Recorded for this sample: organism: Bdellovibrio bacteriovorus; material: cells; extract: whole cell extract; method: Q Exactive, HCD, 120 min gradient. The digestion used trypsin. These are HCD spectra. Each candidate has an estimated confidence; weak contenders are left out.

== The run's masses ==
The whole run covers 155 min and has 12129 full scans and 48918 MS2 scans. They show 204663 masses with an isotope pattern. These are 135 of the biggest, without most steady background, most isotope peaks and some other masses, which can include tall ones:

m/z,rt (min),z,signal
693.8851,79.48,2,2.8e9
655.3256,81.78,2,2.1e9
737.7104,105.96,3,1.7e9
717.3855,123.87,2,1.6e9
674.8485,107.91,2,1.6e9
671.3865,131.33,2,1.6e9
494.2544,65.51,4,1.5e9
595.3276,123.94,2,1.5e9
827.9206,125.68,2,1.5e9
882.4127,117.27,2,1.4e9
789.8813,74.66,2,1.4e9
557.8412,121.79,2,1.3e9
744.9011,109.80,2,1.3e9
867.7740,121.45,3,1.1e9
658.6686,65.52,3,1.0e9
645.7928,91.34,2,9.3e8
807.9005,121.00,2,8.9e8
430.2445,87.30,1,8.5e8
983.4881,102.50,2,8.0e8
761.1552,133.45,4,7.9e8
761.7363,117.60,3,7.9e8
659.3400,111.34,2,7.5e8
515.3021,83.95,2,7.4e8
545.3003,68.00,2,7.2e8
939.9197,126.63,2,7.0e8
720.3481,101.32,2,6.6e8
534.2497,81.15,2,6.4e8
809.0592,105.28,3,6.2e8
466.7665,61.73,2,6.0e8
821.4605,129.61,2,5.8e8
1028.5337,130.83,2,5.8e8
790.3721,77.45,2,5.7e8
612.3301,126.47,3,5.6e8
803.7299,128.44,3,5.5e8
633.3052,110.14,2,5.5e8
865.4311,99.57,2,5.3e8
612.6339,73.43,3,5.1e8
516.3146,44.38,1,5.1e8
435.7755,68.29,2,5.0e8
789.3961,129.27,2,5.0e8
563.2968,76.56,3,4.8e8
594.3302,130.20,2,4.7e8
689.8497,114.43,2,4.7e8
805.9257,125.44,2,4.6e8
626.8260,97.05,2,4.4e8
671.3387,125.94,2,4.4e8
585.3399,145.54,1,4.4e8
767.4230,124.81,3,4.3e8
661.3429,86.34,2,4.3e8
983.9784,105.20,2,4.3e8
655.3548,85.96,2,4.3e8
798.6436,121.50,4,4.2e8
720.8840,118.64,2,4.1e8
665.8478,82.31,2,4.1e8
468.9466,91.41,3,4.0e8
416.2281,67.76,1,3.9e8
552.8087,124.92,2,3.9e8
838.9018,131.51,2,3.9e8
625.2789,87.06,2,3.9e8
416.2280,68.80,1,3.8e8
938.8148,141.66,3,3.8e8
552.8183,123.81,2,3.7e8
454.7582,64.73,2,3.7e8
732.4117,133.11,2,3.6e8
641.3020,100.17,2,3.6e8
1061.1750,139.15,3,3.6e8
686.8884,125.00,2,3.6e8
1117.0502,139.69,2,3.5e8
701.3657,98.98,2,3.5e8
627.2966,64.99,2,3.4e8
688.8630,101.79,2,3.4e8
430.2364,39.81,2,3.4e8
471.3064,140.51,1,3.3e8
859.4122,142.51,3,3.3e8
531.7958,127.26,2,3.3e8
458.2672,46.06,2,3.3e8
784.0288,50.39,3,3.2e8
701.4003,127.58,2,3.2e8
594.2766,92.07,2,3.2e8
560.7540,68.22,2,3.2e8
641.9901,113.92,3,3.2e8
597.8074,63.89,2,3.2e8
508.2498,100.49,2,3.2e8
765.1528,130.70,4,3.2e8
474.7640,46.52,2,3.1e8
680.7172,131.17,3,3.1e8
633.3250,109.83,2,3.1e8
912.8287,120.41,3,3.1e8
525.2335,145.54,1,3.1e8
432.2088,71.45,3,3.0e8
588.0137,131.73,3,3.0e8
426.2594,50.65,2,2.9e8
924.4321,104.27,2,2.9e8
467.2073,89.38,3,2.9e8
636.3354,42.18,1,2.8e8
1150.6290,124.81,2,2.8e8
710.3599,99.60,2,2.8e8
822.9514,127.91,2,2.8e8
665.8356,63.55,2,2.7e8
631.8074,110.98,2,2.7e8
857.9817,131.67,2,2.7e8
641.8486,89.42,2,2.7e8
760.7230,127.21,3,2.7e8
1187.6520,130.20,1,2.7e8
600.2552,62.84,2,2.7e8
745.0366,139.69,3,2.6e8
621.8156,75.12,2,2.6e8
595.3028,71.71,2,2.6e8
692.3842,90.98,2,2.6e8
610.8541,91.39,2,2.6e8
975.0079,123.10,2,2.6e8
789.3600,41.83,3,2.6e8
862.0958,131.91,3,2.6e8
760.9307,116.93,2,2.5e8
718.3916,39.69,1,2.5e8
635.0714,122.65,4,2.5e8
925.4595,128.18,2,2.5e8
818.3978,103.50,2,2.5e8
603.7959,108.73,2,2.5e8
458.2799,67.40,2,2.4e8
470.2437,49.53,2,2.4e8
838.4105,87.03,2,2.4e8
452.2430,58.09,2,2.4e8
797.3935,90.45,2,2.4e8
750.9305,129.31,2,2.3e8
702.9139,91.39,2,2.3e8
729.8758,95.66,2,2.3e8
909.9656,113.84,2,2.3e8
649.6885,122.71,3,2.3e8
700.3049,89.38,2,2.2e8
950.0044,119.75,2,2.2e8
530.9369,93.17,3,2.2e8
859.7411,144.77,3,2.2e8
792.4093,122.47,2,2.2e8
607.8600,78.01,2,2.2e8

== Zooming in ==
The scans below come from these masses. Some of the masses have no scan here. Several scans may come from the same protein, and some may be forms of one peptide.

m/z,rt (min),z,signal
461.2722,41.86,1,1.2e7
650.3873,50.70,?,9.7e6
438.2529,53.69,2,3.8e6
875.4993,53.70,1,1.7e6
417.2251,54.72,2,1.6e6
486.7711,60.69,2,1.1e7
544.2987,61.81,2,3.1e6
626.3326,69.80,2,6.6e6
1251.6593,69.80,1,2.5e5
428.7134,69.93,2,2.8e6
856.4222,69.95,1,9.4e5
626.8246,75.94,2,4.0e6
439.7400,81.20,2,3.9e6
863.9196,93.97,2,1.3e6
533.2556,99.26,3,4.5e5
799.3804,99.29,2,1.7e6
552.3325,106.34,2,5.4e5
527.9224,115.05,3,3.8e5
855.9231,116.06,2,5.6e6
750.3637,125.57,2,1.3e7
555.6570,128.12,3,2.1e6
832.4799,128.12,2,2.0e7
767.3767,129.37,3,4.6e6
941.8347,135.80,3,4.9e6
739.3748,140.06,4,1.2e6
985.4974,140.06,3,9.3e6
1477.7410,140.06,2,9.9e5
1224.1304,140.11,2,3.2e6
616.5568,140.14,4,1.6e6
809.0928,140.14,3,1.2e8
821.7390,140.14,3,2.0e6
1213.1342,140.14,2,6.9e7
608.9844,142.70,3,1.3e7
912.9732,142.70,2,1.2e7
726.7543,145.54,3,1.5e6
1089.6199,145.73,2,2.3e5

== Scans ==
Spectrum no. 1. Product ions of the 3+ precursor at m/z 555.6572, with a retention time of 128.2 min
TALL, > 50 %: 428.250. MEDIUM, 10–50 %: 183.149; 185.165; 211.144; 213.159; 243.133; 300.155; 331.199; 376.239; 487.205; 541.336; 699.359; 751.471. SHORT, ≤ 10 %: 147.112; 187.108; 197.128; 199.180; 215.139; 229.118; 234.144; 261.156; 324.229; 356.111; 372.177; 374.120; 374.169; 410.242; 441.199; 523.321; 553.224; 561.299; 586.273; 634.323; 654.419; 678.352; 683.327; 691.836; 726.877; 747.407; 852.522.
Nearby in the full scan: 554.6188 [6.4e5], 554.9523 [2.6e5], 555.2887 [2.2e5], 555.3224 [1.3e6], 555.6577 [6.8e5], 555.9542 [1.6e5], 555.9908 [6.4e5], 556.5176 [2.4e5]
Labelled peaks:
| m/z | ion |
|---|---|
| 147.11 | y1 +K |
| 234.14 | y2 +S |
| 331.20 | y3 +P |
| 428.25 | y4 +P |
| 541.34 | y5 +L |
| 654.42 | y6 +L |
| 751.47 | y7 +P |
| 376.24 | y7++ |
| 852.52 | y8 +T |
| 213.16 | b2 +LV |
| 699.36 | b6 |
| 410.24 | y4-H2O |
| 523.32 | y5-H2O |
| 185.17 | a2 |
| 183.15 | int(PL-CO) |
| 197.13 | int(LT-H2O) |
| 211.14 | int(PL) |
| 215.14 | int(LT) |
| 229.12 | int(DL) |
| 243.13 | int(LE) |
| 324.23 | int(PLL) |
| 356.11 | int(EED-H2O) |
| 372.18 | int(LEE) |
| 374.12 | int(EED) |
| 487.21 | int(LEED) |
Likeliest peptide: LVLEEDLTPLLPPSK as its M+1 isotope - 0.99
From: Phosphoglucosamine mutase (glmM, Q6MLS4)

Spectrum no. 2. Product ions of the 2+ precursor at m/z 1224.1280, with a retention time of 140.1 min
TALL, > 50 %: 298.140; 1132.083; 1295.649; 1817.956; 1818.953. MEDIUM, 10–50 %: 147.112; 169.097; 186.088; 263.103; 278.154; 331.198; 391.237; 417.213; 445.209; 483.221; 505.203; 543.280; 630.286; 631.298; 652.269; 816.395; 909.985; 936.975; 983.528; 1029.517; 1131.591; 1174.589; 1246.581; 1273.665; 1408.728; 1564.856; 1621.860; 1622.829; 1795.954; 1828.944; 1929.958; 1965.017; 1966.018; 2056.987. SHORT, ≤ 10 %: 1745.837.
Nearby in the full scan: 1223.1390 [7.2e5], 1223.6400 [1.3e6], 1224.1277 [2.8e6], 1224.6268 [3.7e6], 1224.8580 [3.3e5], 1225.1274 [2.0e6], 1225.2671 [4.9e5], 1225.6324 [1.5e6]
Labelled peaks:
| m/z | ion |
|---|---|
| 147.11 | y1 +K |
| 278.15 | y2 +M |
| 391.24 | y3 +L |
| 1295.65 | y11 |
| 1408.73 | y12 +I |
| 1621.86 | y15 +GGV |
| 1817.96 | y17 +PV |
| 1965.02 | y18 +F |
| 1131.59 | y21++ +PAE |
| 186.09 | b2 +GQ |
| 483.22 | b5 +PAE |
| 630.29 | b6 +F |
| 2056.99 | b20 |
| 298.14 | int(PAE) |
| 445.21 | int(PAEF) |
| 1132.08 | y21++ isotope |
| 1818.95 | y17 isotope |
| 1966.02 | y18 isotope |
Likeliest peptide: GQPAEFPVGGVIPGWTEALQLMK plus a sodium ion in place of a proton (+21.982 Da), site not determined - 0.40
From: Peptidyl-prolyl cis-trans isomerase (fkpA, Q6MK44), if the peptide is right

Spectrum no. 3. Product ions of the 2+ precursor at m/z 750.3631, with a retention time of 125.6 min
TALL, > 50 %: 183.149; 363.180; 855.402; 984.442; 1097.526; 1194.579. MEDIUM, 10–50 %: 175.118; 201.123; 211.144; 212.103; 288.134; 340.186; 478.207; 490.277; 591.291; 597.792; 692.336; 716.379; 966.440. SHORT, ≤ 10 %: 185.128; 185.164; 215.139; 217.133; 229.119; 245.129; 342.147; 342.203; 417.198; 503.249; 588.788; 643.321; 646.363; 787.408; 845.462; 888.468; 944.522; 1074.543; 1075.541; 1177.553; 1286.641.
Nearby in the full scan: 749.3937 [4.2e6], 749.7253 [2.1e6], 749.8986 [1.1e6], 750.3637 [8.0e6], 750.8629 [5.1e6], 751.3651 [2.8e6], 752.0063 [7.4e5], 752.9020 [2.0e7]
Labelled peaks:
| m/z | ion |
|---|---|
| 175.12 | y1 +R |
| 363.18 | y3 +GM |
| 478.21 | y4 +D |
| 591.29 | y5 +L |
| 692.34 | y6 +T |
| 855.40 | y7 +Y |
| 984.44 | y8 +E |
| 1097.53 | y9 +L |
| 597.79 | y10++ +P |
| 966.44 | y8-H2O |
| 1177.55 | y10-NH3 |
| 588.79 | y10-H2O++ |
| 288.13 | b3-H2O |
| 183.15 | int(PL-CO) |
| 201.12 | int(LD-CO) |
| 211.14 | int(PL) |
| 215.14 | int(TL) |
| 217.13 | int(FP-CO) |
| 229.12 | int(LD) |
| 245.13 | int(FP) |
| 340.19 | int(PLE) |
| 503.25 | int(PLEY) |
Likeliest peptide: GTFPLEYTLDGMR - 0.99
From: Phosphoglucosamine mutase (glmM, Q6MLS4)

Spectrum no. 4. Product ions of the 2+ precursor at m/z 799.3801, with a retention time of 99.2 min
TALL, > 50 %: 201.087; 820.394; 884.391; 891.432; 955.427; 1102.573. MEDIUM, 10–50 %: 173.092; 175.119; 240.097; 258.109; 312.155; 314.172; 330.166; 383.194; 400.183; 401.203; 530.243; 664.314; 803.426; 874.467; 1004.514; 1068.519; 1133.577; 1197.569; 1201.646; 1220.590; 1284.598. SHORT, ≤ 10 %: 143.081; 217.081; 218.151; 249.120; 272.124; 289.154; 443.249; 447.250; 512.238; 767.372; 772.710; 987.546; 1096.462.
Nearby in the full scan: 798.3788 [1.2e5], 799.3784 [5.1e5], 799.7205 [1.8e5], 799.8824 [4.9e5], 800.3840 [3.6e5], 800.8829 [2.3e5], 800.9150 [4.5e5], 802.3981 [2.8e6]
Labelled peaks:
| m/z | ion |
|---|---|
| 175.12 | y1 +R |
| 664.31 | y5 |
| 884.39 | y7 +GY |
| 955.43 | y8 +A |
| 1068.52 | y9 +L |
| 1197.57 | y10 +E |
| 1284.60 | y11 +S |
| 201.09 | b2 +AE |
| 314.17 | b3 +L |
| 401.20 | b4 +S |
| 530.24 | b5 +E |
| 820.39 | y7-CH4SO |
| 891.43 | y8-CH4SO |
| 1004.51 | y9-CH4SO |
| 1220.59 | y11-CH4SO |
| 383.19 | b4-H2O |
| 512.24 | b5-H2O |
| 173.09 | a2 |
| 217.08 | int(SE) |
| 312.16 | int(ELS-H2O) |
| 330.17 | int(ELS) |
| 443.25 | int(LSEL) |
Likeliest peptide: AELSELAGYNDM[Oxidation]IR - 0.99
From: Phosphoglucosamine mutase (glmM, Q6MLS4)

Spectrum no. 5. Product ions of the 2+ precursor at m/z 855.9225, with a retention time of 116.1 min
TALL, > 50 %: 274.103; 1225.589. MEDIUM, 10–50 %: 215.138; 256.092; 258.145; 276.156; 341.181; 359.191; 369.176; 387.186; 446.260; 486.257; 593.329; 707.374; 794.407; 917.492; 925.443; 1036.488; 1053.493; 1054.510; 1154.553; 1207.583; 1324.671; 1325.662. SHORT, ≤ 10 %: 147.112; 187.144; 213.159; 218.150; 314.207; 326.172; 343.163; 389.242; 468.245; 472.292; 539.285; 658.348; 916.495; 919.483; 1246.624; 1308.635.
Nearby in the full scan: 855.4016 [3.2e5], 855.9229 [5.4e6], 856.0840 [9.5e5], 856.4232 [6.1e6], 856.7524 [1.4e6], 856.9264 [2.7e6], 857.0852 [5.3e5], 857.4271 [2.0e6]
Labelled peaks:
| m/z | ion |
|---|---|
| 147.11 | y1 +K |
| 276.16 | y2 +E |
| 389.24 | y3 +L |
| 446.26 | y4 +G |
| 593.33 | y5 +F |
| 707.37 | y6 +N |
| 794.41 | y7 +S |
| 925.44 | y8 +M |
| 1053.49 | y9 +Q |
| 1154.55 | y10 +T |
| 1225.59 | y11 +A |
| 1324.67 | y12 +V |
| 274.10 | b3 +GDT |
| 387.19 | b4 +L |
| 486.26 | b5 +V |
| 658.35 | b7 +AT |
| 258.15 | y2-H2O |
| 1036.49 | y9-NH3 |
| 1207.58 | y11-H2O |
| 256.09 | b3-H2O |
| 369.18 | b4-H2O |
| 468.25 | b5-H2O |
| 539.29 | b6-H2O |
| 359.19 | a4 |
| 187.14 | int(TL-CO) |
| 213.16 | int(LV) |
| 215.14 | int(TL) |
| 314.21 | int(TLV) |
Likeliest peptide: GDTLVATQMSNFGLEK - 0.99
From: Phosphoglucosamine mutase (glmM, Q6MLS4)

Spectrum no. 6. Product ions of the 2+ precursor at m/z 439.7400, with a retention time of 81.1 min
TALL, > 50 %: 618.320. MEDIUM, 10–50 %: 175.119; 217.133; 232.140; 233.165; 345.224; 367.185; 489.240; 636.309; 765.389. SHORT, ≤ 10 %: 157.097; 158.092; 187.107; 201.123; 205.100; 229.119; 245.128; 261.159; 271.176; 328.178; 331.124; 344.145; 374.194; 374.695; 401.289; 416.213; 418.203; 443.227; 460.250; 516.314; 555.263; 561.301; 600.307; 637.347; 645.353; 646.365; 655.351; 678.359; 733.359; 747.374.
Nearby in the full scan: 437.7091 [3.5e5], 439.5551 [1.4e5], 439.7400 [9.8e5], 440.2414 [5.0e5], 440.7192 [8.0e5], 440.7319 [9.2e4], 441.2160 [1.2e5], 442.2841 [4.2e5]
Labelled peaks:
| m/z | ion |
|---|---|
| 175.12 | y1 +R |
| 345.22 | y3 +GI |
| 460.25 | y4 +D |
| 561.30 | y5 +T |
| 618.32 | y6 +G |
| 765.39 | y7 +F |
| 261.16 | b2 +LF |
| 158.09 | y1-NH3 |
| 271.18 | y2-NH3 |
| 443.23 | y4-NH3 |
| 600.31 | y6-H2O |
| 747.37 | y7-H2O |
| 374.19 | y7-H2O++ |
| 233.17 | a2 |
| 331.12 | int(GTDG) |
Likeliest peptide: LFGTDGIR - 0.99
From: Phosphoglucosamine mutase (glmM, Q6MLS4)

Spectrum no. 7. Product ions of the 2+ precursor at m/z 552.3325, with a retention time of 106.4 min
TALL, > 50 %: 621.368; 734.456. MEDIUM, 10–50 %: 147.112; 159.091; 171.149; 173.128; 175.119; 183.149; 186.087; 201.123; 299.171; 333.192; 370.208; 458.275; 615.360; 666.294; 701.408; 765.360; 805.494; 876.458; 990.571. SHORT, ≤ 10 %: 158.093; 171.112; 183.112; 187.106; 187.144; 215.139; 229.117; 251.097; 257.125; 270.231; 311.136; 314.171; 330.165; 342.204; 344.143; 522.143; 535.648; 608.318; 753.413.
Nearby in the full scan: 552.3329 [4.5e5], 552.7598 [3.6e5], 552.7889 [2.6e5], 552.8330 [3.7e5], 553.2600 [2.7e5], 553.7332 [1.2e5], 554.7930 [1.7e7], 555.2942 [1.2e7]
Labelled peaks:
| m/z | ion |
|---|---|
| 175.12 | y1 +R |
| 621.37 | y5 |
| 734.46 | y6 +I |
| 805.49 | y7 +A |
| 990.57 | y9 +GQ |
| 171.11 | b2 +IG |
| 299.17 | b3 +Q |
| 370.21 | b4 +A |
| 158.09 | y1-NH3 |
| 186.09 | int(GQ) |
| 257.13 | int(GQA) |
Likeliest peptide: IGQAIGYLLR - 0.99
From: Phosphoglucosamine mutase (glmM, Q6MLS4)

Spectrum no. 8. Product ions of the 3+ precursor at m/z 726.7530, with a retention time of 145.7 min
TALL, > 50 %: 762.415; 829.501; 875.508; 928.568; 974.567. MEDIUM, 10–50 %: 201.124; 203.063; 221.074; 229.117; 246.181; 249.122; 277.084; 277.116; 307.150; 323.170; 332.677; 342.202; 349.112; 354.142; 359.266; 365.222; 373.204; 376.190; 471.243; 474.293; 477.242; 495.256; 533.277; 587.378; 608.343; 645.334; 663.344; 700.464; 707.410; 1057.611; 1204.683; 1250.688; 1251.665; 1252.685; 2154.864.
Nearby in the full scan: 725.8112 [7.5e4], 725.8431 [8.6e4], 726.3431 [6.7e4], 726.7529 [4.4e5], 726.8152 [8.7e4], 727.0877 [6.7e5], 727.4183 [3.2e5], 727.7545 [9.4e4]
Labelled peaks:
| m/z | ion |
|---|---|
| 246.18 | y2 +VK |
| 359.27 | y3 +I |
| 474.29 | y4 +D |
| 587.38 | y5 +I |
| 700.46 | y6 +L |
| 829.50 | y7 +E |
| 928.57 | y8 +V |
| 1057.61 | y9 +E |
| 1204.68 | y10 +F |
| 365.22 | b4 |
| 663.34 | b7 +PNS |
| 762.42 | b8 +V |
| 875.51 | b9 +L |
| 974.57 | b10 +V |
| 1250.69 | b12 +FE |
| 645.33 | b7-H2O |
| 201.12 | int(EV-CO) |
| 229.12 | int(EV) |
| 249.12 | int(FE-CO) |
| 277.12 | int(FE) |
| 342.20 | int(VEL) |
| 376.19 | int(VFE) |
| 471.24 | int(EVEL) |
| 495.26 | int(PPNSV) |
| 608.34 | int(PPNSVL) |
Likeliest peptide: PGIPPNSVLVFEVELIDIVK - 0.99
From: Peptidyl-prolyl cis-trans isomerase (fkpA, Q6MK44)

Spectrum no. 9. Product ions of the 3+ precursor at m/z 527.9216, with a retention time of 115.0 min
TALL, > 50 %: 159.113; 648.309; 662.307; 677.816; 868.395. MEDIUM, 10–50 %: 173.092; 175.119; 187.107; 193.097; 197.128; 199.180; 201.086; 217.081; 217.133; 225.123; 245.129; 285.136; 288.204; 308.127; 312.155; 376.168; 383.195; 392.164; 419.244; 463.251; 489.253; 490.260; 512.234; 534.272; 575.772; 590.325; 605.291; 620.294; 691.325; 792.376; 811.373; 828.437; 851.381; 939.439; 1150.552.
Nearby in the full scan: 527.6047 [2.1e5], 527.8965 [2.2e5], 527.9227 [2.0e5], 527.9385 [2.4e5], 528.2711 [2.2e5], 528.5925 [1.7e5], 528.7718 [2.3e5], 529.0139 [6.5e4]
Against scan 4, this peptide measures about 16.00 Da lighter. Shared peaks include scan 4's b2 and y1. Shifted by that mass: that scan's y5 to 648.31, y7 to 868.40, y8 to 939.44.
Labelled peaks:
| m/z | ion |
|---|---|
| 175.12 | y1 +R |
| 288.20 | y2 +I |
| 419.24 | y3 +M |
| 534.27 | y4 +D |
| 648.31 | y5 +N |
| 811.37 | y6 +Y |
| 868.40 | y7 +G |
| 939.44 | y8 +A |
| 201.09 | b2 +AE |
| 851.38 | y7-NH3 |
| 383.20 | b4-H2O |
| 512.23 | b5-H2O |
| 173.09 | a2 |
Likeliest peptide: AELSELAGYNDMIR - 0.90
From: Phosphoglucosamine mutase (glmM, Q6MLS4)

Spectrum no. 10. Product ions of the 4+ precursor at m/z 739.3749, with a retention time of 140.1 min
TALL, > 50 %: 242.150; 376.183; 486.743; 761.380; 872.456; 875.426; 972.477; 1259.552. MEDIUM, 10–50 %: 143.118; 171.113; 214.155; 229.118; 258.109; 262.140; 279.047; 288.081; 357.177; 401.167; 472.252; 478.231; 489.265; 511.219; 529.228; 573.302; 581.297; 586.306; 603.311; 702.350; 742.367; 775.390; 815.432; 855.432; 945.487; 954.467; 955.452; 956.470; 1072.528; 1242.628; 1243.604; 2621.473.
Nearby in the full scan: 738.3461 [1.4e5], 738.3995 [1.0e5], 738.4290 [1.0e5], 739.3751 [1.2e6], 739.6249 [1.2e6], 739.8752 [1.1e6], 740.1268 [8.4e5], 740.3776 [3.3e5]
Labelled peaks:
| m/z | ion |
|---|---|
| 262.14 | y2 +DK |
| 376.18 | y3 +N |
| 489.27 | y4 +I |
| 603.31 | y5 +N |
| 761.38 | y7 +GT |
| 875.43 | y8 +N |
| 972.48 | y9 +P |
| 486.74 | y9++ |
| 1259.55 | y12 +GDD |
| 171.11 | b2 +VA |
| 872.46 | b8 |
| 1242.63 | b12 |
| 954.47 | y9-H2O |
| 955.45 | y9-NH3 |
| 478.23 | y9-NH3++ |
| 855.43 | b8-NH3 |
| 143.12 | a2 |
| 214.16 | int(IQ-CO) |
| 229.12 | int(EV) |
| 242.15 | int(IQ) |
| 258.11 | int(QE) |
| 288.08 | int(GDD) |
| 357.18 | int(GAEV) |
| 401.17 | int(LGDD) |
| 573.30 | int(PSIFQ) |
| 702.35 | int(PSIFQE) |
Likeliest peptide: VAPSIFQELGAEVIQLGDDPNGTNINDK - 0.90
From: Phosphoglucosamine mutase (glmM, Q6MLS4)

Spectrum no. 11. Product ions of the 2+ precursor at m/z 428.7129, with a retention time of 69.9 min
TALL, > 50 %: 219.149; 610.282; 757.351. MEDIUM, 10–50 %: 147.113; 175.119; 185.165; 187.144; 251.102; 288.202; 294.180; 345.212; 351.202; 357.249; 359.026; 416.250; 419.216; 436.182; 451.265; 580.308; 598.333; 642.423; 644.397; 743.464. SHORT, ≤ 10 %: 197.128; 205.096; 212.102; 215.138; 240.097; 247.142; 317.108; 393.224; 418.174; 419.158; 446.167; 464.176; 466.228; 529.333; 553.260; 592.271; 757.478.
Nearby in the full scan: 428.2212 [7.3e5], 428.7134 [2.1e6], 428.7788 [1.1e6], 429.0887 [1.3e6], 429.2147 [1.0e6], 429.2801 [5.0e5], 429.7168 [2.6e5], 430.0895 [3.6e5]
Labelled peaks:
| m/z | ion |
|---|---|
| 147.11 | y1 +K |
| 294.18 | y2 +F |
| 351.20 | y3 +G |
| 466.23 | y4 +D |
| 553.26 | y5 +S |
| 610.28 | y6 +G |
| 757.35 | y7 +F |
| 247.14 | b2 +VF |
| 592.27 | y6-H2O |
| 219.15 | a2 |
| 205.10 | int(FG) |
| 317.11 | int(GSDG) |
Likeliest peptide: VFGSDGFK - 0.99
From: Phosphoglucosamine mutase (glmM, Q6MLS4)

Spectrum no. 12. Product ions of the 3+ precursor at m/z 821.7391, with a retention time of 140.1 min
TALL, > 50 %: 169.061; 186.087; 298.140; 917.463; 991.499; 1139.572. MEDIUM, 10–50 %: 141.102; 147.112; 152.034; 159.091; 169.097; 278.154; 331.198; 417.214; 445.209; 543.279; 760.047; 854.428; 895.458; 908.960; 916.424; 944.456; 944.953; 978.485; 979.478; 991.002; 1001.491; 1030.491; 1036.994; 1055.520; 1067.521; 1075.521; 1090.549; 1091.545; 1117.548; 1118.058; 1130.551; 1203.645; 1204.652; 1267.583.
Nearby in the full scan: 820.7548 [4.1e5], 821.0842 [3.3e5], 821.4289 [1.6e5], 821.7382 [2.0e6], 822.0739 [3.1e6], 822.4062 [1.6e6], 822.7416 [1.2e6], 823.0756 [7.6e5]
Labelled peaks:
| m/z | ion |
|---|---|
| 147.11 | y1 +K |
| 278.15 | y2 +M |
| 917.46 | y17++ |
| 991.00 | y18++ +F |
| 1055.52 | y19++ +E |
| 1139.57 | y21++ +PA |
| 760.05 | y21+++ |
| 186.09 | b2 +GQ |
| 908.96 | y17-NH3++ |
| 1130.55 | y21-H2O++ |
| 169.06 | b2-NH3 |
| 298.14 | int(PAE) |
| 445.21 | int(PAEF) |
| 159.09 | imm. W |
Likeliest peptide: GQPAEFPVGGVIPGWTEALQLMK with a calcium ion in place of two protons (+37.947 Da); the site is not settled - 0.30
From: Peptidyl-prolyl cis-trans isomerase (fkpA, Q6MK44), if the peptide is right

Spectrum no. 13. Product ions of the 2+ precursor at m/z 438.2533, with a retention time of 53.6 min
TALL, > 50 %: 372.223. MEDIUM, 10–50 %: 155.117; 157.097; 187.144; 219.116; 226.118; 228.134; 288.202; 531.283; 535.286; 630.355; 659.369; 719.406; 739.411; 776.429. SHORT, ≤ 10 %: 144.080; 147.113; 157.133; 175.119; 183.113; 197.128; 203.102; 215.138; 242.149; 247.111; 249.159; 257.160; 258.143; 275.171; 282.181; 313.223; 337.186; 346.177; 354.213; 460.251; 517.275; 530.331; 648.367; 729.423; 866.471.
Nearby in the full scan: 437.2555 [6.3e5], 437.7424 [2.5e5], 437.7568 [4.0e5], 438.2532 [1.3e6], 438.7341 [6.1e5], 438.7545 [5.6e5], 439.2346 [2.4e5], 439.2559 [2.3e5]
Labelled peaks:
| m/z | ion |
|---|---|
| 147.11 | y1 +K |
| 275.17 | y2 +Q |
| 372.22 | y3 +P |
| 535.29 | y4 +Y |
| 648.37 | y5 +L |
| 719.41 | y6 +A |
| 776.43 | y7 +G |
| 157.10 | b2 +VG |
| 228.13 | b3 +A |
| 257.16 | y2-H2O |
| 258.14 | y2-NH3 |
| 354.21 | y3-H2O |
| 517.28 | y4-H2O |
| 226.12 | int(PQ) |
| 242.15 | int(GAL) |
Likeliest peptide: VGALYPQK - 0.99
From: Phosphoglucosamine mutase (glmM, Q6MLS4)
Looks chimeric with: M[Oxidation]VVAGDLR (2+, m/z 438.73): y1 175.12, b2 247.11, y2 288.20, b3 346.18, y4 460.25, y6 630.36, y7 729.42

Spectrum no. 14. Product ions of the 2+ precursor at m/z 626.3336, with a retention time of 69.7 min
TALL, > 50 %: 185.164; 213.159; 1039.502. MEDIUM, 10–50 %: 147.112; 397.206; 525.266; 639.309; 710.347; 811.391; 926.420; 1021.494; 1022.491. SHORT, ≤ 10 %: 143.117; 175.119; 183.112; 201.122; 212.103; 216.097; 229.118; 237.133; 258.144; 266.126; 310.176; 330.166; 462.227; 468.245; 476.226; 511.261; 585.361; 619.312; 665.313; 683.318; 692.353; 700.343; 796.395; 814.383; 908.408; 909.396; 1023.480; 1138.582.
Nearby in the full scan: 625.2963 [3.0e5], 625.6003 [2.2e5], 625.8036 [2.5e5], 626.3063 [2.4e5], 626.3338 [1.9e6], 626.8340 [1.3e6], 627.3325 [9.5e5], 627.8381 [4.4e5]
Labelled peaks:
| m/z | ion |
|---|---|
| 147.11 | y1 +K |
| 310.18 | y2 +Y |
| 397.21 | y3 +S |
| 468.25 | y4 +A |
| 525.27 | y5 +G |
| 639.31 | y6 +N |
| 710.35 | y7 +A |
| 811.39 | y8 +T |
| 926.42 | y9 +D |
| 1039.50 | y10 +L |
| 1138.58 | y11 +V |
| 213.16 | b2 +IV |
| 908.41 | y9-H2O |
| 909.40 | y9-NH3 |
| 1021.49 | y10-H2O |
| 185.16 | a2 |
| 201.12 | int(LD-CO) |
| 216.10 | int(GAS) |
| 229.12 | int(LD) |
| 330.17 | int(LDT) |
Likeliest peptide: IVLDTANGASYK - 0.99
From: Phosphoglucosamine mutase (glmM, Q6MLS4)

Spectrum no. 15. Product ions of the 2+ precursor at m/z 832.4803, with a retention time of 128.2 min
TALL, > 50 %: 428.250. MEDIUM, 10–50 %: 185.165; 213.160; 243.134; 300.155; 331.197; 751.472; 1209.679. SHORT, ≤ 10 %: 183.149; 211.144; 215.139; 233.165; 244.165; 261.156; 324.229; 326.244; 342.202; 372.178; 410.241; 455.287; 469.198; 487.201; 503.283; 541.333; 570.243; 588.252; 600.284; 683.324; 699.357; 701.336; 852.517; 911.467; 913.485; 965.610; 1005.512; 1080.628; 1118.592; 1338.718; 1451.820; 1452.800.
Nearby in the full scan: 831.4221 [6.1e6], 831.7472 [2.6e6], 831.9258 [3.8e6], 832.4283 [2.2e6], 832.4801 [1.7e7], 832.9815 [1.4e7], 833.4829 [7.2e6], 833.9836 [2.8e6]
Labelled peaks:
| m/z | ion |
|---|---|
| 331.20 | y3 +PSK |
| 428.25 | y4 +P |
| 541.33 | y5 +L |
| 751.47 | y7 +PL |
| 852.52 | y8 +T |
| 965.61 | y9 +L |
| 1080.63 | y10 +D |
| 1209.68 | y11 +E |
| 1338.72 | y12 +E |
| 213.16 | b2 +LV |
| 326.24 | b3 +L |
| 455.29 | b4 +E |
| 699.36 | b6 +ED |
| 913.49 | b8 +LT |
| 410.24 | y4-H2O |
| 185.17 | a2 |
| 183.15 | int(PL-CO) |
| 211.14 | int(PL) |
| 215.14 | int(LT) |
| 243.13 | int(LE) |
| 324.23 | int(PLL) |
| 342.20 | int(VLE) |
| 372.18 | int(LEE) |
| 487.20 | int(LEED) |
Likeliest peptide: LVLEEDLTPLLPPSK - 0.99
From: Phosphoglucosamine mutase (glmM, Q6MLS4)

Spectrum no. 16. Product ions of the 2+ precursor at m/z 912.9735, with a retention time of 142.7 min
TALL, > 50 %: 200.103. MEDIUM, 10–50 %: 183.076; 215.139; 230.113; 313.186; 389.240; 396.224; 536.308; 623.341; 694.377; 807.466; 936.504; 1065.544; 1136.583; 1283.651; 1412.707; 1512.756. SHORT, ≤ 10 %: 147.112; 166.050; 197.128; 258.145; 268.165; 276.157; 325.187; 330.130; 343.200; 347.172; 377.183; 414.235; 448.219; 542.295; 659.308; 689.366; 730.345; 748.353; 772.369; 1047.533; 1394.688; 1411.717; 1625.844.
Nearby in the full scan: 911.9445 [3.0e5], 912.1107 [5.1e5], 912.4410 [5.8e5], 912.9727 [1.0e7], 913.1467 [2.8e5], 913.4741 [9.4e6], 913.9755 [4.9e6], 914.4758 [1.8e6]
Labelled peaks:
| m/z | ion |
|---|---|
| 147.11 | y1 +K |
| 276.16 | y2 +E |
| 389.24 | y3 +L |
| 536.31 | y4 +F |
| 623.34 | y5 +S |
| 694.38 | y6 +A |
| 807.47 | y7 +I |
| 936.50 | y8 +E |
| 1065.54 | y9 +E |
| 1136.58 | y10 +A |
| 1283.65 | y11 +F |
| 1411.72 | y12 +Q |
| 1512.76 | y13 +T |
| 1625.84 | y14 +I |
| 200.10 | b2 +AQ |
| 313.19 | b3 +I |
| 414.24 | b4 +T |
| 542.30 | b5 +Q |
| 689.37 | b6 +F |
| 258.15 | y2-H2O |
| 1047.53 | y9-H2O |
| 1394.69 | y12-NH3 |
| 183.08 | b2-NH3 |
| 396.22 | b4-H2O |
| 197.13 | int(IT-H2O) |
| 215.14 | int(IT) |
| 230.11 | int(TQ) |
| 325.19 | int(QIT-H2O) |
| 330.13 | int(AEE) |
| 343.20 | int(QIT) |
| 347.17 | int(QFA) |
| 377.18 | int(TQF) |
| 448.22 | int(TQFA) |
Likeliest peptide: AQITQFAEEIASFLEK - 0.99
From: Phosphoglucosamine mutase (glmM, Q6MLS4)

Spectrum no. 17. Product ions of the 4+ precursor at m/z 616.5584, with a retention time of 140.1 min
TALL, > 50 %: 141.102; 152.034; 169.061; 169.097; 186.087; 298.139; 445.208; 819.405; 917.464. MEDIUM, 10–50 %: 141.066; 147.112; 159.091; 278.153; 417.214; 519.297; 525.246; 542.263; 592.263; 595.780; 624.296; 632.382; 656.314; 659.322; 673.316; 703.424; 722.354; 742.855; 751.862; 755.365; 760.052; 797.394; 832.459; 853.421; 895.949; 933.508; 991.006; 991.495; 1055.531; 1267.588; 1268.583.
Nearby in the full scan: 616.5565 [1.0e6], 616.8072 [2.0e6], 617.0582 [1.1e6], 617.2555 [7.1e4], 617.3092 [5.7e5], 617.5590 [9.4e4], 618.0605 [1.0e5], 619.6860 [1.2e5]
Labelled peaks: -
Likeliest peptide: unassigned

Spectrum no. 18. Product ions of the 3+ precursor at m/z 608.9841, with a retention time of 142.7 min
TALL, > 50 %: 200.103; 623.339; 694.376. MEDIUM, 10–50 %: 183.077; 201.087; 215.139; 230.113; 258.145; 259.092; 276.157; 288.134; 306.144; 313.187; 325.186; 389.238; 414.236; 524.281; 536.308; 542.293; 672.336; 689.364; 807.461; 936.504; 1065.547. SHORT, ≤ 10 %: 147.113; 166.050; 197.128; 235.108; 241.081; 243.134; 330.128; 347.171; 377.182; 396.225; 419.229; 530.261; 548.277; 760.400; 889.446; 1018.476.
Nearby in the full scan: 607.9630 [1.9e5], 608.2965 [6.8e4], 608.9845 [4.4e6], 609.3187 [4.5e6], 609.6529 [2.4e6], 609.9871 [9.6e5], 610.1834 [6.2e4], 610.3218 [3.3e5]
Same neutral mass as scan 16, at another charge and at about the same time. Recurring here: scan 16's y2, y3, y4, y5, y6, y7, y8 and y9.
Labelled peaks:
| m/z | ion |
|---|---|
| 147.11 | y1 +K |
| 276.16 | y2 +E |
| 389.24 | y3 +L |
| 536.31 | y4 +F |
| 623.34 | y5 +S |
| 694.38 | y6 +A |
| 807.46 | y7 +I |
| 936.50 | y8 +E |
| 1065.55 | y9 +E |
| 200.10 | b2 +AQ |
| 313.19 | b3 +I |
| 414.24 | b4 +T |
| 542.29 | b5 +Q |
| 689.36 | b6 +F |
| 760.40 | b7 +A |
| 889.45 | b8 +E |
| 1018.48 | b9 +E |
| 258.15 | y2-H2O |
| 183.08 | b2-NH3 |
| 396.23 | b4-H2O |
| 524.28 | b5-H2O |
| 672.34 | b6-NH3 |
| 197.13 | int(IT-H2O) |
| 201.09 | int(AE) |
| 215.14 | int(IT) |
| 230.11 | int(TQ) |
| 235.11 | int(SF) |
| 241.08 | int(EE-H2O) |
| 243.13 | int(EI) |
| 259.09 | int(EE) |
| 288.13 | int(ASF-H2O) |
| 306.14 | int(ASF) |
| 330.13 | int(AEE) |
| 347.17 | int(QFA) |
| 377.18 | int(TQF) |
| 419.23 | int(IASF) |
Likeliest peptide: AQITQFAEEIASFLEK - 0.99
From: Phosphoglucosamine mutase (glmM, Q6MLS4)

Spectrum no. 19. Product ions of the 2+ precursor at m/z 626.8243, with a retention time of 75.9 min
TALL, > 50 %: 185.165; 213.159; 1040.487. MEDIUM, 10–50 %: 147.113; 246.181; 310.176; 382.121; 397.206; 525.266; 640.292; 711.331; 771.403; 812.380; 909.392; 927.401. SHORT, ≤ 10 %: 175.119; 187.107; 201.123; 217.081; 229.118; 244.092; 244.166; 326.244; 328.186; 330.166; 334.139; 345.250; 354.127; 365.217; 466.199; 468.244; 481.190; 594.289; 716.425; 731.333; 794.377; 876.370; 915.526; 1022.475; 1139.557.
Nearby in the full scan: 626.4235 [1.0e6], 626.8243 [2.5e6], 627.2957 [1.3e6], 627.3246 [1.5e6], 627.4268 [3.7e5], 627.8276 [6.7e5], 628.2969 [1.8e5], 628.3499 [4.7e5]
Compared with scan 14, the neutral mass is about 0.98 Da heavier. Recurring here: that scan's b2, y1, y2, y3, y4 and y5. Moved by the same mass: scan 14's y6 to 640.29, y7 to 711.33, y8 to 812.38, y9 to 927.40, y10 to 1040.49.
Labelled peaks:
| m/z | ion |
|---|---|
| 147.11 | y1 +K |
| 310.18 | y2 +Y |
| 397.21 | y3 +S |
| 468.24 | y4 +A |
| 525.27 | y5 +G |
| 640.29 | y6 +N[Deamidated] |
| 711.33 | y7 +A |
| 812.38 | y8 +T |
| 927.40 | y9 +D |
| 1040.49 | y10 +L |
| 1139.56 | y11 +V |
| 213.16 | b2 +IV |
| 326.24 | b3 +L |
| 909.39 | y9-H2O |
| 1022.48 | y10-H2O |
| 185.17 | a2 |
| 201.12 | int(LD-CO) |
| 217.08 | int(DT) |
| 229.12 | int(LD) |
| 244.09 | int(AN[Deamidated]G) |
| 328.19 | int(VLD) |
| 330.17 | int(LDT) |
Likeliest peptide: IVLDTAN[Deamidated]GASYK - 0.99
From: Phosphoglucosamine mutase (glmM, Q6MLS4)

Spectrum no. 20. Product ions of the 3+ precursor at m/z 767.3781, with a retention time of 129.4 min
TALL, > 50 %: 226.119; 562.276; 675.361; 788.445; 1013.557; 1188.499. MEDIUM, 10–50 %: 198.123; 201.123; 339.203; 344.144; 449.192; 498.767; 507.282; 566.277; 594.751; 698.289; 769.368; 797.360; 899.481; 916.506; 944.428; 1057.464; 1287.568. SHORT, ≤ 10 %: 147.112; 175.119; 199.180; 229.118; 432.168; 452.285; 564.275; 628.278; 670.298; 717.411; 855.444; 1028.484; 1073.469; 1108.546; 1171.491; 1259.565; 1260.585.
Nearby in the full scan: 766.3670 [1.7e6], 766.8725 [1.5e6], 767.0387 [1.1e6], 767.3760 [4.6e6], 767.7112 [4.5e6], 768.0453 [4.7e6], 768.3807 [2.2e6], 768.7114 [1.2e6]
Labelled peaks:
| m/z | ion |
|---|---|
| 175.12 | y1 +R |
| 449.19 | y3 +NC[Carbamidomethyl] |
| 562.28 | y4 +I |
| 675.36 | y5 +L |
| 788.45 | y6 +I |
| 916.51 | y7 +Q |
| 1013.56 | y8 +P |
| 507.28 | y8++ |
| 698.29 | b6 |
| 797.36 | b7 +V |
| 944.43 | b8 +F |
| 1073.47 | b9 +E |
| 1188.50 | b10 +D |
| 594.75 | b10++ |
| 1287.57 | b11 +V |
| 432.17 | y3-NH3 |
| 899.48 | y7-NH3 |
| 498.77 | y8-NH3++ |
| 670.30 | a6 |
| 769.37 | a7 |
| 1259.57 | a11 |
| 198.12 | int(PQ-CO) |
| 201.12 | int(DL-CO) |
| 226.12 | int(PQ) |
| 229.12 | int(DL) |
| 339.20 | int(PQI) |
| 344.14 | int(EDV) |
| 452.29 | int(PQIL) |
Likeliest peptide: MSDLNHVFEDVPQILINC[Carbamidomethyl]R - 0.99
From: Phosphoglucosamine mutase (glmM, Q6MLS4)

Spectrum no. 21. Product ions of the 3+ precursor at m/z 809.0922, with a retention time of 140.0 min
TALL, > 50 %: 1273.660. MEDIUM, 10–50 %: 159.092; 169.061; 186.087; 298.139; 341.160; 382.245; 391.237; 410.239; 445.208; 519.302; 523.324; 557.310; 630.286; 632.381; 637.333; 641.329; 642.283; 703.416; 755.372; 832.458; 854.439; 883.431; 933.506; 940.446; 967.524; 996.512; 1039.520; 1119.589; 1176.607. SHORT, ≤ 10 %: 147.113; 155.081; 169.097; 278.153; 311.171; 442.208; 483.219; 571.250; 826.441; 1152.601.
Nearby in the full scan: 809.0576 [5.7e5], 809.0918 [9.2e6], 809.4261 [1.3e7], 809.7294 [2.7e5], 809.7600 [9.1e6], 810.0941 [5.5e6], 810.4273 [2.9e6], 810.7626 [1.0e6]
Labelled peaks:
| m/z | ion |
|---|---|
| 147.11 | y1 +K |
| 278.15 | y2 +M |
| 391.24 | y3 +L |
| 632.38 | y5 +LQ |
| 703.42 | y6 +A |
| 832.46 | y7 +E |
| 933.51 | y8 +T |
| 1119.59 | y9 +W |
| 1176.61 | y10 +G |
| 1273.66 | y11 +P |
| 637.33 | y11++ |
| 186.09 | b2 +GQ |
| 483.22 | b5 +PAE |
| 630.29 | b6 +F |
| 883.43 | b9 +PVG |
| 940.45 | b10 +G |
| 1039.52 | b11 +V |
| 1152.60 | b12 +I |
| 169.06 | b2-NH3 |
| 155.08 | int(PG) |
| 169.10 | int(PA) |
| 298.14 | int(PAE) |
| 311.17 | int(PVGG) |
| 341.16 | int(PGW) |
| 410.24 | int(PVGGV) |
| 442.21 | int(PGWT) |
| 445.21 | int(PAEF) |
| 523.32 | int(PVGGVI) |
| 571.25 | int(PGWTE) |
| 641.33 | int(PAEFPV) |
| 642.28 | int(PGWTEA) |
| 159.09 | imm. W |
Likeliest peptide: GQPAEFPVGGVIPGWTEALQLMK - 0.99
From: Peptidyl-prolyl cis-trans isomerase (fkpA, Q6MK44)

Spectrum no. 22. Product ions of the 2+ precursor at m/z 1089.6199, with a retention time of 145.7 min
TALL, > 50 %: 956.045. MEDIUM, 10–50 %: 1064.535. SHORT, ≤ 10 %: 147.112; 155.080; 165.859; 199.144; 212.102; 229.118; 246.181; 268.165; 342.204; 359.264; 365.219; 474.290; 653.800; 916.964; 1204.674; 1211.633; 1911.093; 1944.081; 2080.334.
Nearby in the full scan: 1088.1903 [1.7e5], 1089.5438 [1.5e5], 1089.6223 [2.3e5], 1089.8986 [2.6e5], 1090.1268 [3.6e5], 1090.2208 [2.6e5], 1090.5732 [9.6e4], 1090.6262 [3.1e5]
Labelled peaks:
| m/z | ion |
|---|---|
| 147.11 | y1 +K |
| 246.18 | y2 +V |
| 359.26 | y3 +I |
| 474.29 | y4 +D |
| 1204.67 | y10 |
| 1911.09 | y17 |
| 956.05 | y17++ |
| 155.08 | b2 +PG |
| 268.17 | b3 +I |
| 365.22 | b4 +P |
| 212.10 | int(PN) |
| 229.12 | int(EV) |
| 342.20 | int(VEL) |
Likeliest peptide: PGIPPNSVLVFEVELIDIVK - 0.45; else PGIPPNSVLVFDVELIEIVK - 0.45
More than one sequence is compatible with the scan.
From: Peptidyl-prolyl cis-trans isomerase (fkpA, Q6MK44), if the peptide is right

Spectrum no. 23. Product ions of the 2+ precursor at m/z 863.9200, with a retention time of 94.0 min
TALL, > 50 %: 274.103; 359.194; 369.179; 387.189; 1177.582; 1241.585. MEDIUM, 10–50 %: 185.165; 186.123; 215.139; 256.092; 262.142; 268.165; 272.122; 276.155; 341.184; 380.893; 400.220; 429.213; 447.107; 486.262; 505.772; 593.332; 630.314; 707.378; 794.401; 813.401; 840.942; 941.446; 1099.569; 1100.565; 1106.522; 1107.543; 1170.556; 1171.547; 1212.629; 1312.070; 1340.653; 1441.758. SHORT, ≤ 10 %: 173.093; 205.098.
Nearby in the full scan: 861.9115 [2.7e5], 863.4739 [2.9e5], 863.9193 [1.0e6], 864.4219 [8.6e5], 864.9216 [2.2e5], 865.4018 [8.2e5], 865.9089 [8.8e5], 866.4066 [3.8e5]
Against scan 5, the neutral mass is about 15.99 Da heavier. Recurring here: that scan's b3, b4, b5, y2, y5, y6 and y7. Moved by the same mass: scan 5's y8 to 941.45, y10 to 1170.56, y11 to 1241.59, y12 to 1340.65.
Labelled peaks:
| m/z | ion |
|---|---|
| 276.16 | y2 +EK |
| 593.33 | y5 +FGL |
| 707.38 | y6 +N |
| 794.40 | y7 +S |
| 941.45 | y8 +M[Oxidation] |
| 1170.56 | y10 +TQ |
| 1241.59 | y11 +A |
| 1340.65 | y12 +V |
| 274.10 | b3 +GDT |
| 387.19 | b4 +L |
| 486.26 | b5 +V |
| 1177.58 | y11-CH4SO |
| 256.09 | b3-H2O |
| 369.18 | b4-H2O |
| 359.19 | a4 |
| 173.09 | int(AT) |
| 205.10 | int(FG) |
| 215.14 | int(TL) |
| 400.22 | int(VATQ) |
Likeliest peptide: GDTLVATQM[Oxidation]SNFGLEK - 0.99
From: Phosphoglucosamine mutase (glmM, Q6MLS4)

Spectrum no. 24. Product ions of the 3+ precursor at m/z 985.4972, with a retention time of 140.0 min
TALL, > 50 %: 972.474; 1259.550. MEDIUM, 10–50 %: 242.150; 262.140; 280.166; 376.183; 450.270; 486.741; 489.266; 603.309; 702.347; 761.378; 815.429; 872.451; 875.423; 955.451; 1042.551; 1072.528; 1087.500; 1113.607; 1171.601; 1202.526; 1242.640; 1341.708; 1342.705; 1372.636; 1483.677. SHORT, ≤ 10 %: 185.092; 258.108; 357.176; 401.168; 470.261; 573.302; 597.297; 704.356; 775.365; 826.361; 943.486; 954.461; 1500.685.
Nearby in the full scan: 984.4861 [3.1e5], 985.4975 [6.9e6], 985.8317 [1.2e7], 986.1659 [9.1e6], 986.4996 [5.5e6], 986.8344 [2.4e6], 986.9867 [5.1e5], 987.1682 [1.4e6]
The same neutral mass as scan 10, in a different charge state and at about the same time. Shared peaks include scan 10's y3, y4, y5, y7, y8, y9, y9++ and y12.
Labelled peaks:
| m/z | ion |
|---|---|
| 262.14 | y2 +DK |
| 376.18 | y3 +N |
| 489.27 | y4 +I |
| 603.31 | y5 +N |
| 704.36 | y6 +T |
| 761.38 | y7 +G |
| 875.42 | y8 +N |
| 972.47 | y9 +P |
| 486.74 | y9++ |
| 1087.50 | y10 +D |
| 1202.53 | y11 +D |
| 1259.55 | y12 +G |
| 1372.64 | y13 +L |
| 1500.69 | y14 +Q |
| 872.45 | b8 |
| 1042.55 | b10 +LG |
| 1242.64 | b12 +AE |
| 1341.71 | b13 +V |
| 954.46 | y9-H2O |
| 955.45 | y9-NH3 |
| 1483.68 | y14-NH3 |
| 450.27 | b5-H2O |
| 185.09 | int(PS) |
| 242.15 | int(IQ) |
| 258.11 | int(QE) |
| 357.18 | int(GAEV) |
| 401.17 | int(LGDD) |
| 470.26 | int(EVIQ) |
| 573.30 | int(PSIFQ) |
| 597.30 | int(PNGTNI) |
| 702.35 | int(PSIFQE) |
| 1342.71 | b13 isotope |
Likeliest peptide: VAPSIFQELGAEVIQLGDDPNGTNINDK - 0.99
From: Phosphoglucosamine mutase (glmM, Q6MLS4)

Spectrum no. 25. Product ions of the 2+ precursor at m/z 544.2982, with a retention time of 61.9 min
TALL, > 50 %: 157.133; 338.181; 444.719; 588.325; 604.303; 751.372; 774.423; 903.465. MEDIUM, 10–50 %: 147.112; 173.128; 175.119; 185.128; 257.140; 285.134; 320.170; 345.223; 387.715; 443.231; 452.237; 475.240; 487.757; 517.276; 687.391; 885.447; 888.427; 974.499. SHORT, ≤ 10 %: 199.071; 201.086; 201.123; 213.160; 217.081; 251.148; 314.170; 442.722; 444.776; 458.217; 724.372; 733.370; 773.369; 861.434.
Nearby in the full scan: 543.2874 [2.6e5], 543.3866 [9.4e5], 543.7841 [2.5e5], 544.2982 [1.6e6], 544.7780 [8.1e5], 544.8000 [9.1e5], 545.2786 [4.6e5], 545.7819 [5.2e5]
Labelled peaks:
| m/z | ion |
|---|---|
| 175.12 | y1 +R |
| 338.18 | y2 +Y |
| 475.24 | y3 +H |
| 588.33 | y4 +L |
| 687.39 | y5 +V |
| 774.42 | y6 +S |
| 387.72 | y6++ |
| 903.47 | y7 +E |
| 452.24 | y7++ |
| 974.50 | y8 +A |
| 487.76 | y8++ |
| 185.13 | b2 +LA |
| 314.17 | b3 +E |
| 320.17 | y2-H2O |
| 458.22 | y3-NH3 |
| 443.23 | y7-H2O++ |
| 157.13 | a2 |
| 199.07 | int(ES-H2O) |
| 201.09 | int(AE) |
| 213.16 | int(VL) |
| 217.08 | int(ES) |
| 251.15 | int(LH) |
Likeliest peptide: LAESVLHYR - 0.99
From: Phosphoglucosamine mutase (glmM, Q6MLS4)

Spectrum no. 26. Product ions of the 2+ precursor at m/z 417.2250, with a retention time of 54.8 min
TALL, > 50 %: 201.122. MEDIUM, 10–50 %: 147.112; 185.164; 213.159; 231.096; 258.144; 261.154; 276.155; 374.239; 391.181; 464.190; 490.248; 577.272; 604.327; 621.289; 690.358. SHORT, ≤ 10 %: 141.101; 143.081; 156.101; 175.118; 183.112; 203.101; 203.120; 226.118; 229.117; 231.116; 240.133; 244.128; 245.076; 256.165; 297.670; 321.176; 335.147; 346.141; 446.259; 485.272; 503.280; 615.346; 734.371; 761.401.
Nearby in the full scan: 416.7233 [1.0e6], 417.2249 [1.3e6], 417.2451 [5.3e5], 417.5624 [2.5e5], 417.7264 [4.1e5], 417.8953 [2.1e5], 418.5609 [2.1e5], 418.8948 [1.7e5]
Labelled peaks:
| m/z | ion |
|---|---|
| 147.11 | y1 +K |
| 276.16 | y2 +E |
| 391.18 | y3 +D |
| 490.25 | y4 +V |
| 621.29 | y5 +M |
| 734.37 | y6 +I |
| 213.16 | b2 +VI |
| 258.14 | y2-H2O |
| 185.16 | a2 |
| 346.14 | int(MVD) |
Likeliest peptide: VIMVDEK - 0.99
From: Phosphoglucosamine mutase (glmM, Q6MLS4)

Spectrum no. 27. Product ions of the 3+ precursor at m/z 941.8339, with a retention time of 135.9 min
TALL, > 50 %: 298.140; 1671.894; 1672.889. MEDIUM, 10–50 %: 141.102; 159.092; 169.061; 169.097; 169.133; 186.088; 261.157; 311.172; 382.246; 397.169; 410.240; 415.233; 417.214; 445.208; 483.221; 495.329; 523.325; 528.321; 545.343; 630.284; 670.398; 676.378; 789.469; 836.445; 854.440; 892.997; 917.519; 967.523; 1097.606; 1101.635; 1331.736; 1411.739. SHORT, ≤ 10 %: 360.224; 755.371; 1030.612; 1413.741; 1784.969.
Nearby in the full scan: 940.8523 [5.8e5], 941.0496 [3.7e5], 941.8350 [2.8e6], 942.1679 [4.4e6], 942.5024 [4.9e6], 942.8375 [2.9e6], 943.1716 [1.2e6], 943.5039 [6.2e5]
Compared with scan 21, this peptide measures about 398.23 Da heavier. The peaks in common include scan 21's b2, b5 and b6. Shifted by that mass: that scan's y1 to 545.34 (y5 here), y2 to 676.38 (y6 here), y3 to 789.47 (y7 here), y5 to 1030.61 (y9 here), y6 to 1101.64 (y10 here).
Labelled peaks:
| m/z | ion |
|---|---|
| 261.16 | y3 +GGK |
| 360.22 | y4 +V |
| 545.34 | y5 +K[Carbamidomethyl] |
| 676.38 | y6 +M |
| 789.47 | y7 +L |
| 917.52 | y8 +Q |
| 1030.61 | y9 +L |
| 1101.64 | y10 +A |
| 1331.74 | y12 +TE |
| 1671.89 | y15 +PGW |
| 836.45 | y15++ |
| 1784.97 | y16 +I |
| 893.00 | y16++ |
| 1097.61 | y21++ |
| 186.09 | b2 +GQ |
| 483.22 | b5 +PAE |
| 630.28 | b6 +F |
| 528.32 | y5-NH3 |
| 169.06 | b2-NH3 |
| 298.14 | int(PAE) |
| 311.17 | int(PVGG) |
| 410.24 | int(PVGGV) |
| 445.21 | int(PAEF) |
| 523.33 | int(PVGGVI) |
| 159.09 | imm. W |
| 1672.89 | y15 isotope |
Likeliest peptide: GQPAEFPVGGVIPGWTEALQLMK[Carbamidomethyl]VGGK - 0.90
From: Peptidyl-prolyl cis-trans isomerase (fkpA, Q6MK44)

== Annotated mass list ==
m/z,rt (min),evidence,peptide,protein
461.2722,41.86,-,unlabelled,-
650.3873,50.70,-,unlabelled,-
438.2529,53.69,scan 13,VGALYPQK,glmM
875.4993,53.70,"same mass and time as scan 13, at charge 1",VGALYPQK,glmM
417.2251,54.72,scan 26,VIMVDEK,glmM
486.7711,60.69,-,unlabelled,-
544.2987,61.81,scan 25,LAESVLHYR,glmM
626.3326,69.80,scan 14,IVLDTANGASYK,glmM
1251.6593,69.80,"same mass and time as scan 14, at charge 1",IVLDTANGASYK,glmM
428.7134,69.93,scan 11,VFGSDGFK,glmM
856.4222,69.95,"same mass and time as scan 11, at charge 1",VFGSDGFK,glmM
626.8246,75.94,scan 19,IVLDTAN[Deamidated]GASYK,glmM
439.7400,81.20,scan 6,LFGTDGIR,glmM
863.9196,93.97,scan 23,GDTLVATQM[Oxidation]SNFGLEK,glmM
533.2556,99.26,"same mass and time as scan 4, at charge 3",AELSELAGYNDM[Oxidation]IR,glmM
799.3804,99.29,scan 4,AELSELAGYNDM[Oxidation]IR,glmM
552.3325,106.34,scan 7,IGQAIGYLLR,glmM
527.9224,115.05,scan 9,AELSELAGYNDMIR,glmM
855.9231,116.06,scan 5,GDTLVATQMSNFGLEK,glmM
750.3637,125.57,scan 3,GTFPLEYTLDGMR,glmM
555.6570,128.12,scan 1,LVLEEDLTPLLPPSK as its M+1 isotope,glmM
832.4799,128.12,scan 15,LVLEEDLTPLLPPSK,glmM
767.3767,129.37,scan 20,MSDLNHVFEDVPQILINC[Carbamidomethyl]R,glmM
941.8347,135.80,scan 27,GQPAEFPVGGVIPGWTEALQLMK[Carbamidomethyl]VGGK,fkpA
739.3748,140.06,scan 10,VAPSIFQELGAEVIQLGDDPNGTNINDK,glmM
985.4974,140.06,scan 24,VAPSIFQELGAEVIQLGDDPNGTNINDK,glmM
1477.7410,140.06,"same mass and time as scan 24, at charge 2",VAPSIFQELGAEVIQLGDDPNGTNINDK,glmM
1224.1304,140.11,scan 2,GQPAEFPVGGVIPGWTEALQLMK + a sodium ion in place of a proton (+21.982 Da) (site open) (only a guess),"fkpA, if the peptide is right"
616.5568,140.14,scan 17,unlabelled,-
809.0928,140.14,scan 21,GQPAEFPVGGVIPGWTEALQLMK,fkpA
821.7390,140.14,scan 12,"GQPAEFPVGGVIPGWTEALQLMK plus a calcium ion in place of two protons (+37.947 Da), site not determined (only a guess)","fkpA, if the peptide is right"
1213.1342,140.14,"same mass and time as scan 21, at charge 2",GQPAEFPVGGVIPGWTEALQLMK,fkpA
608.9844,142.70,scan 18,AQITQFAEEIASFLEK,glmM
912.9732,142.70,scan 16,AQITQFAEEIASFLEK,glmM
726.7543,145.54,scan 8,PGIPPNSVLVFEVELIDIVK,fkpA
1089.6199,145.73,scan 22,PGIPPNSVLVFEVELIDIVK (only a guess),"fkpA, if the peptide is right"

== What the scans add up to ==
- Scans 1, 3, 4, 5, 6, 7, 9, 10, 11, 13, 14, 15, 16, 18, 19, 20, 23, 24, 25 and 26: 14 peptides of Phosphoglucosamine mutase (glmM, Q6MLS4). These scans cover residues 7-14, 30-39, 120-127, 139-153, 174-243, 257-263, 288-303, 370-388, 393-406 and 439-454 of its 457 residues.
- Scans 8, 21 and 27: 3 peptides of Peptidyl-prolyl cis-trans isomerase (fkpA, Q6MK44). These scans cover residues 162-188 and 205-224 of its 231 residues. Scans 2, 12 and 22 may belong here too.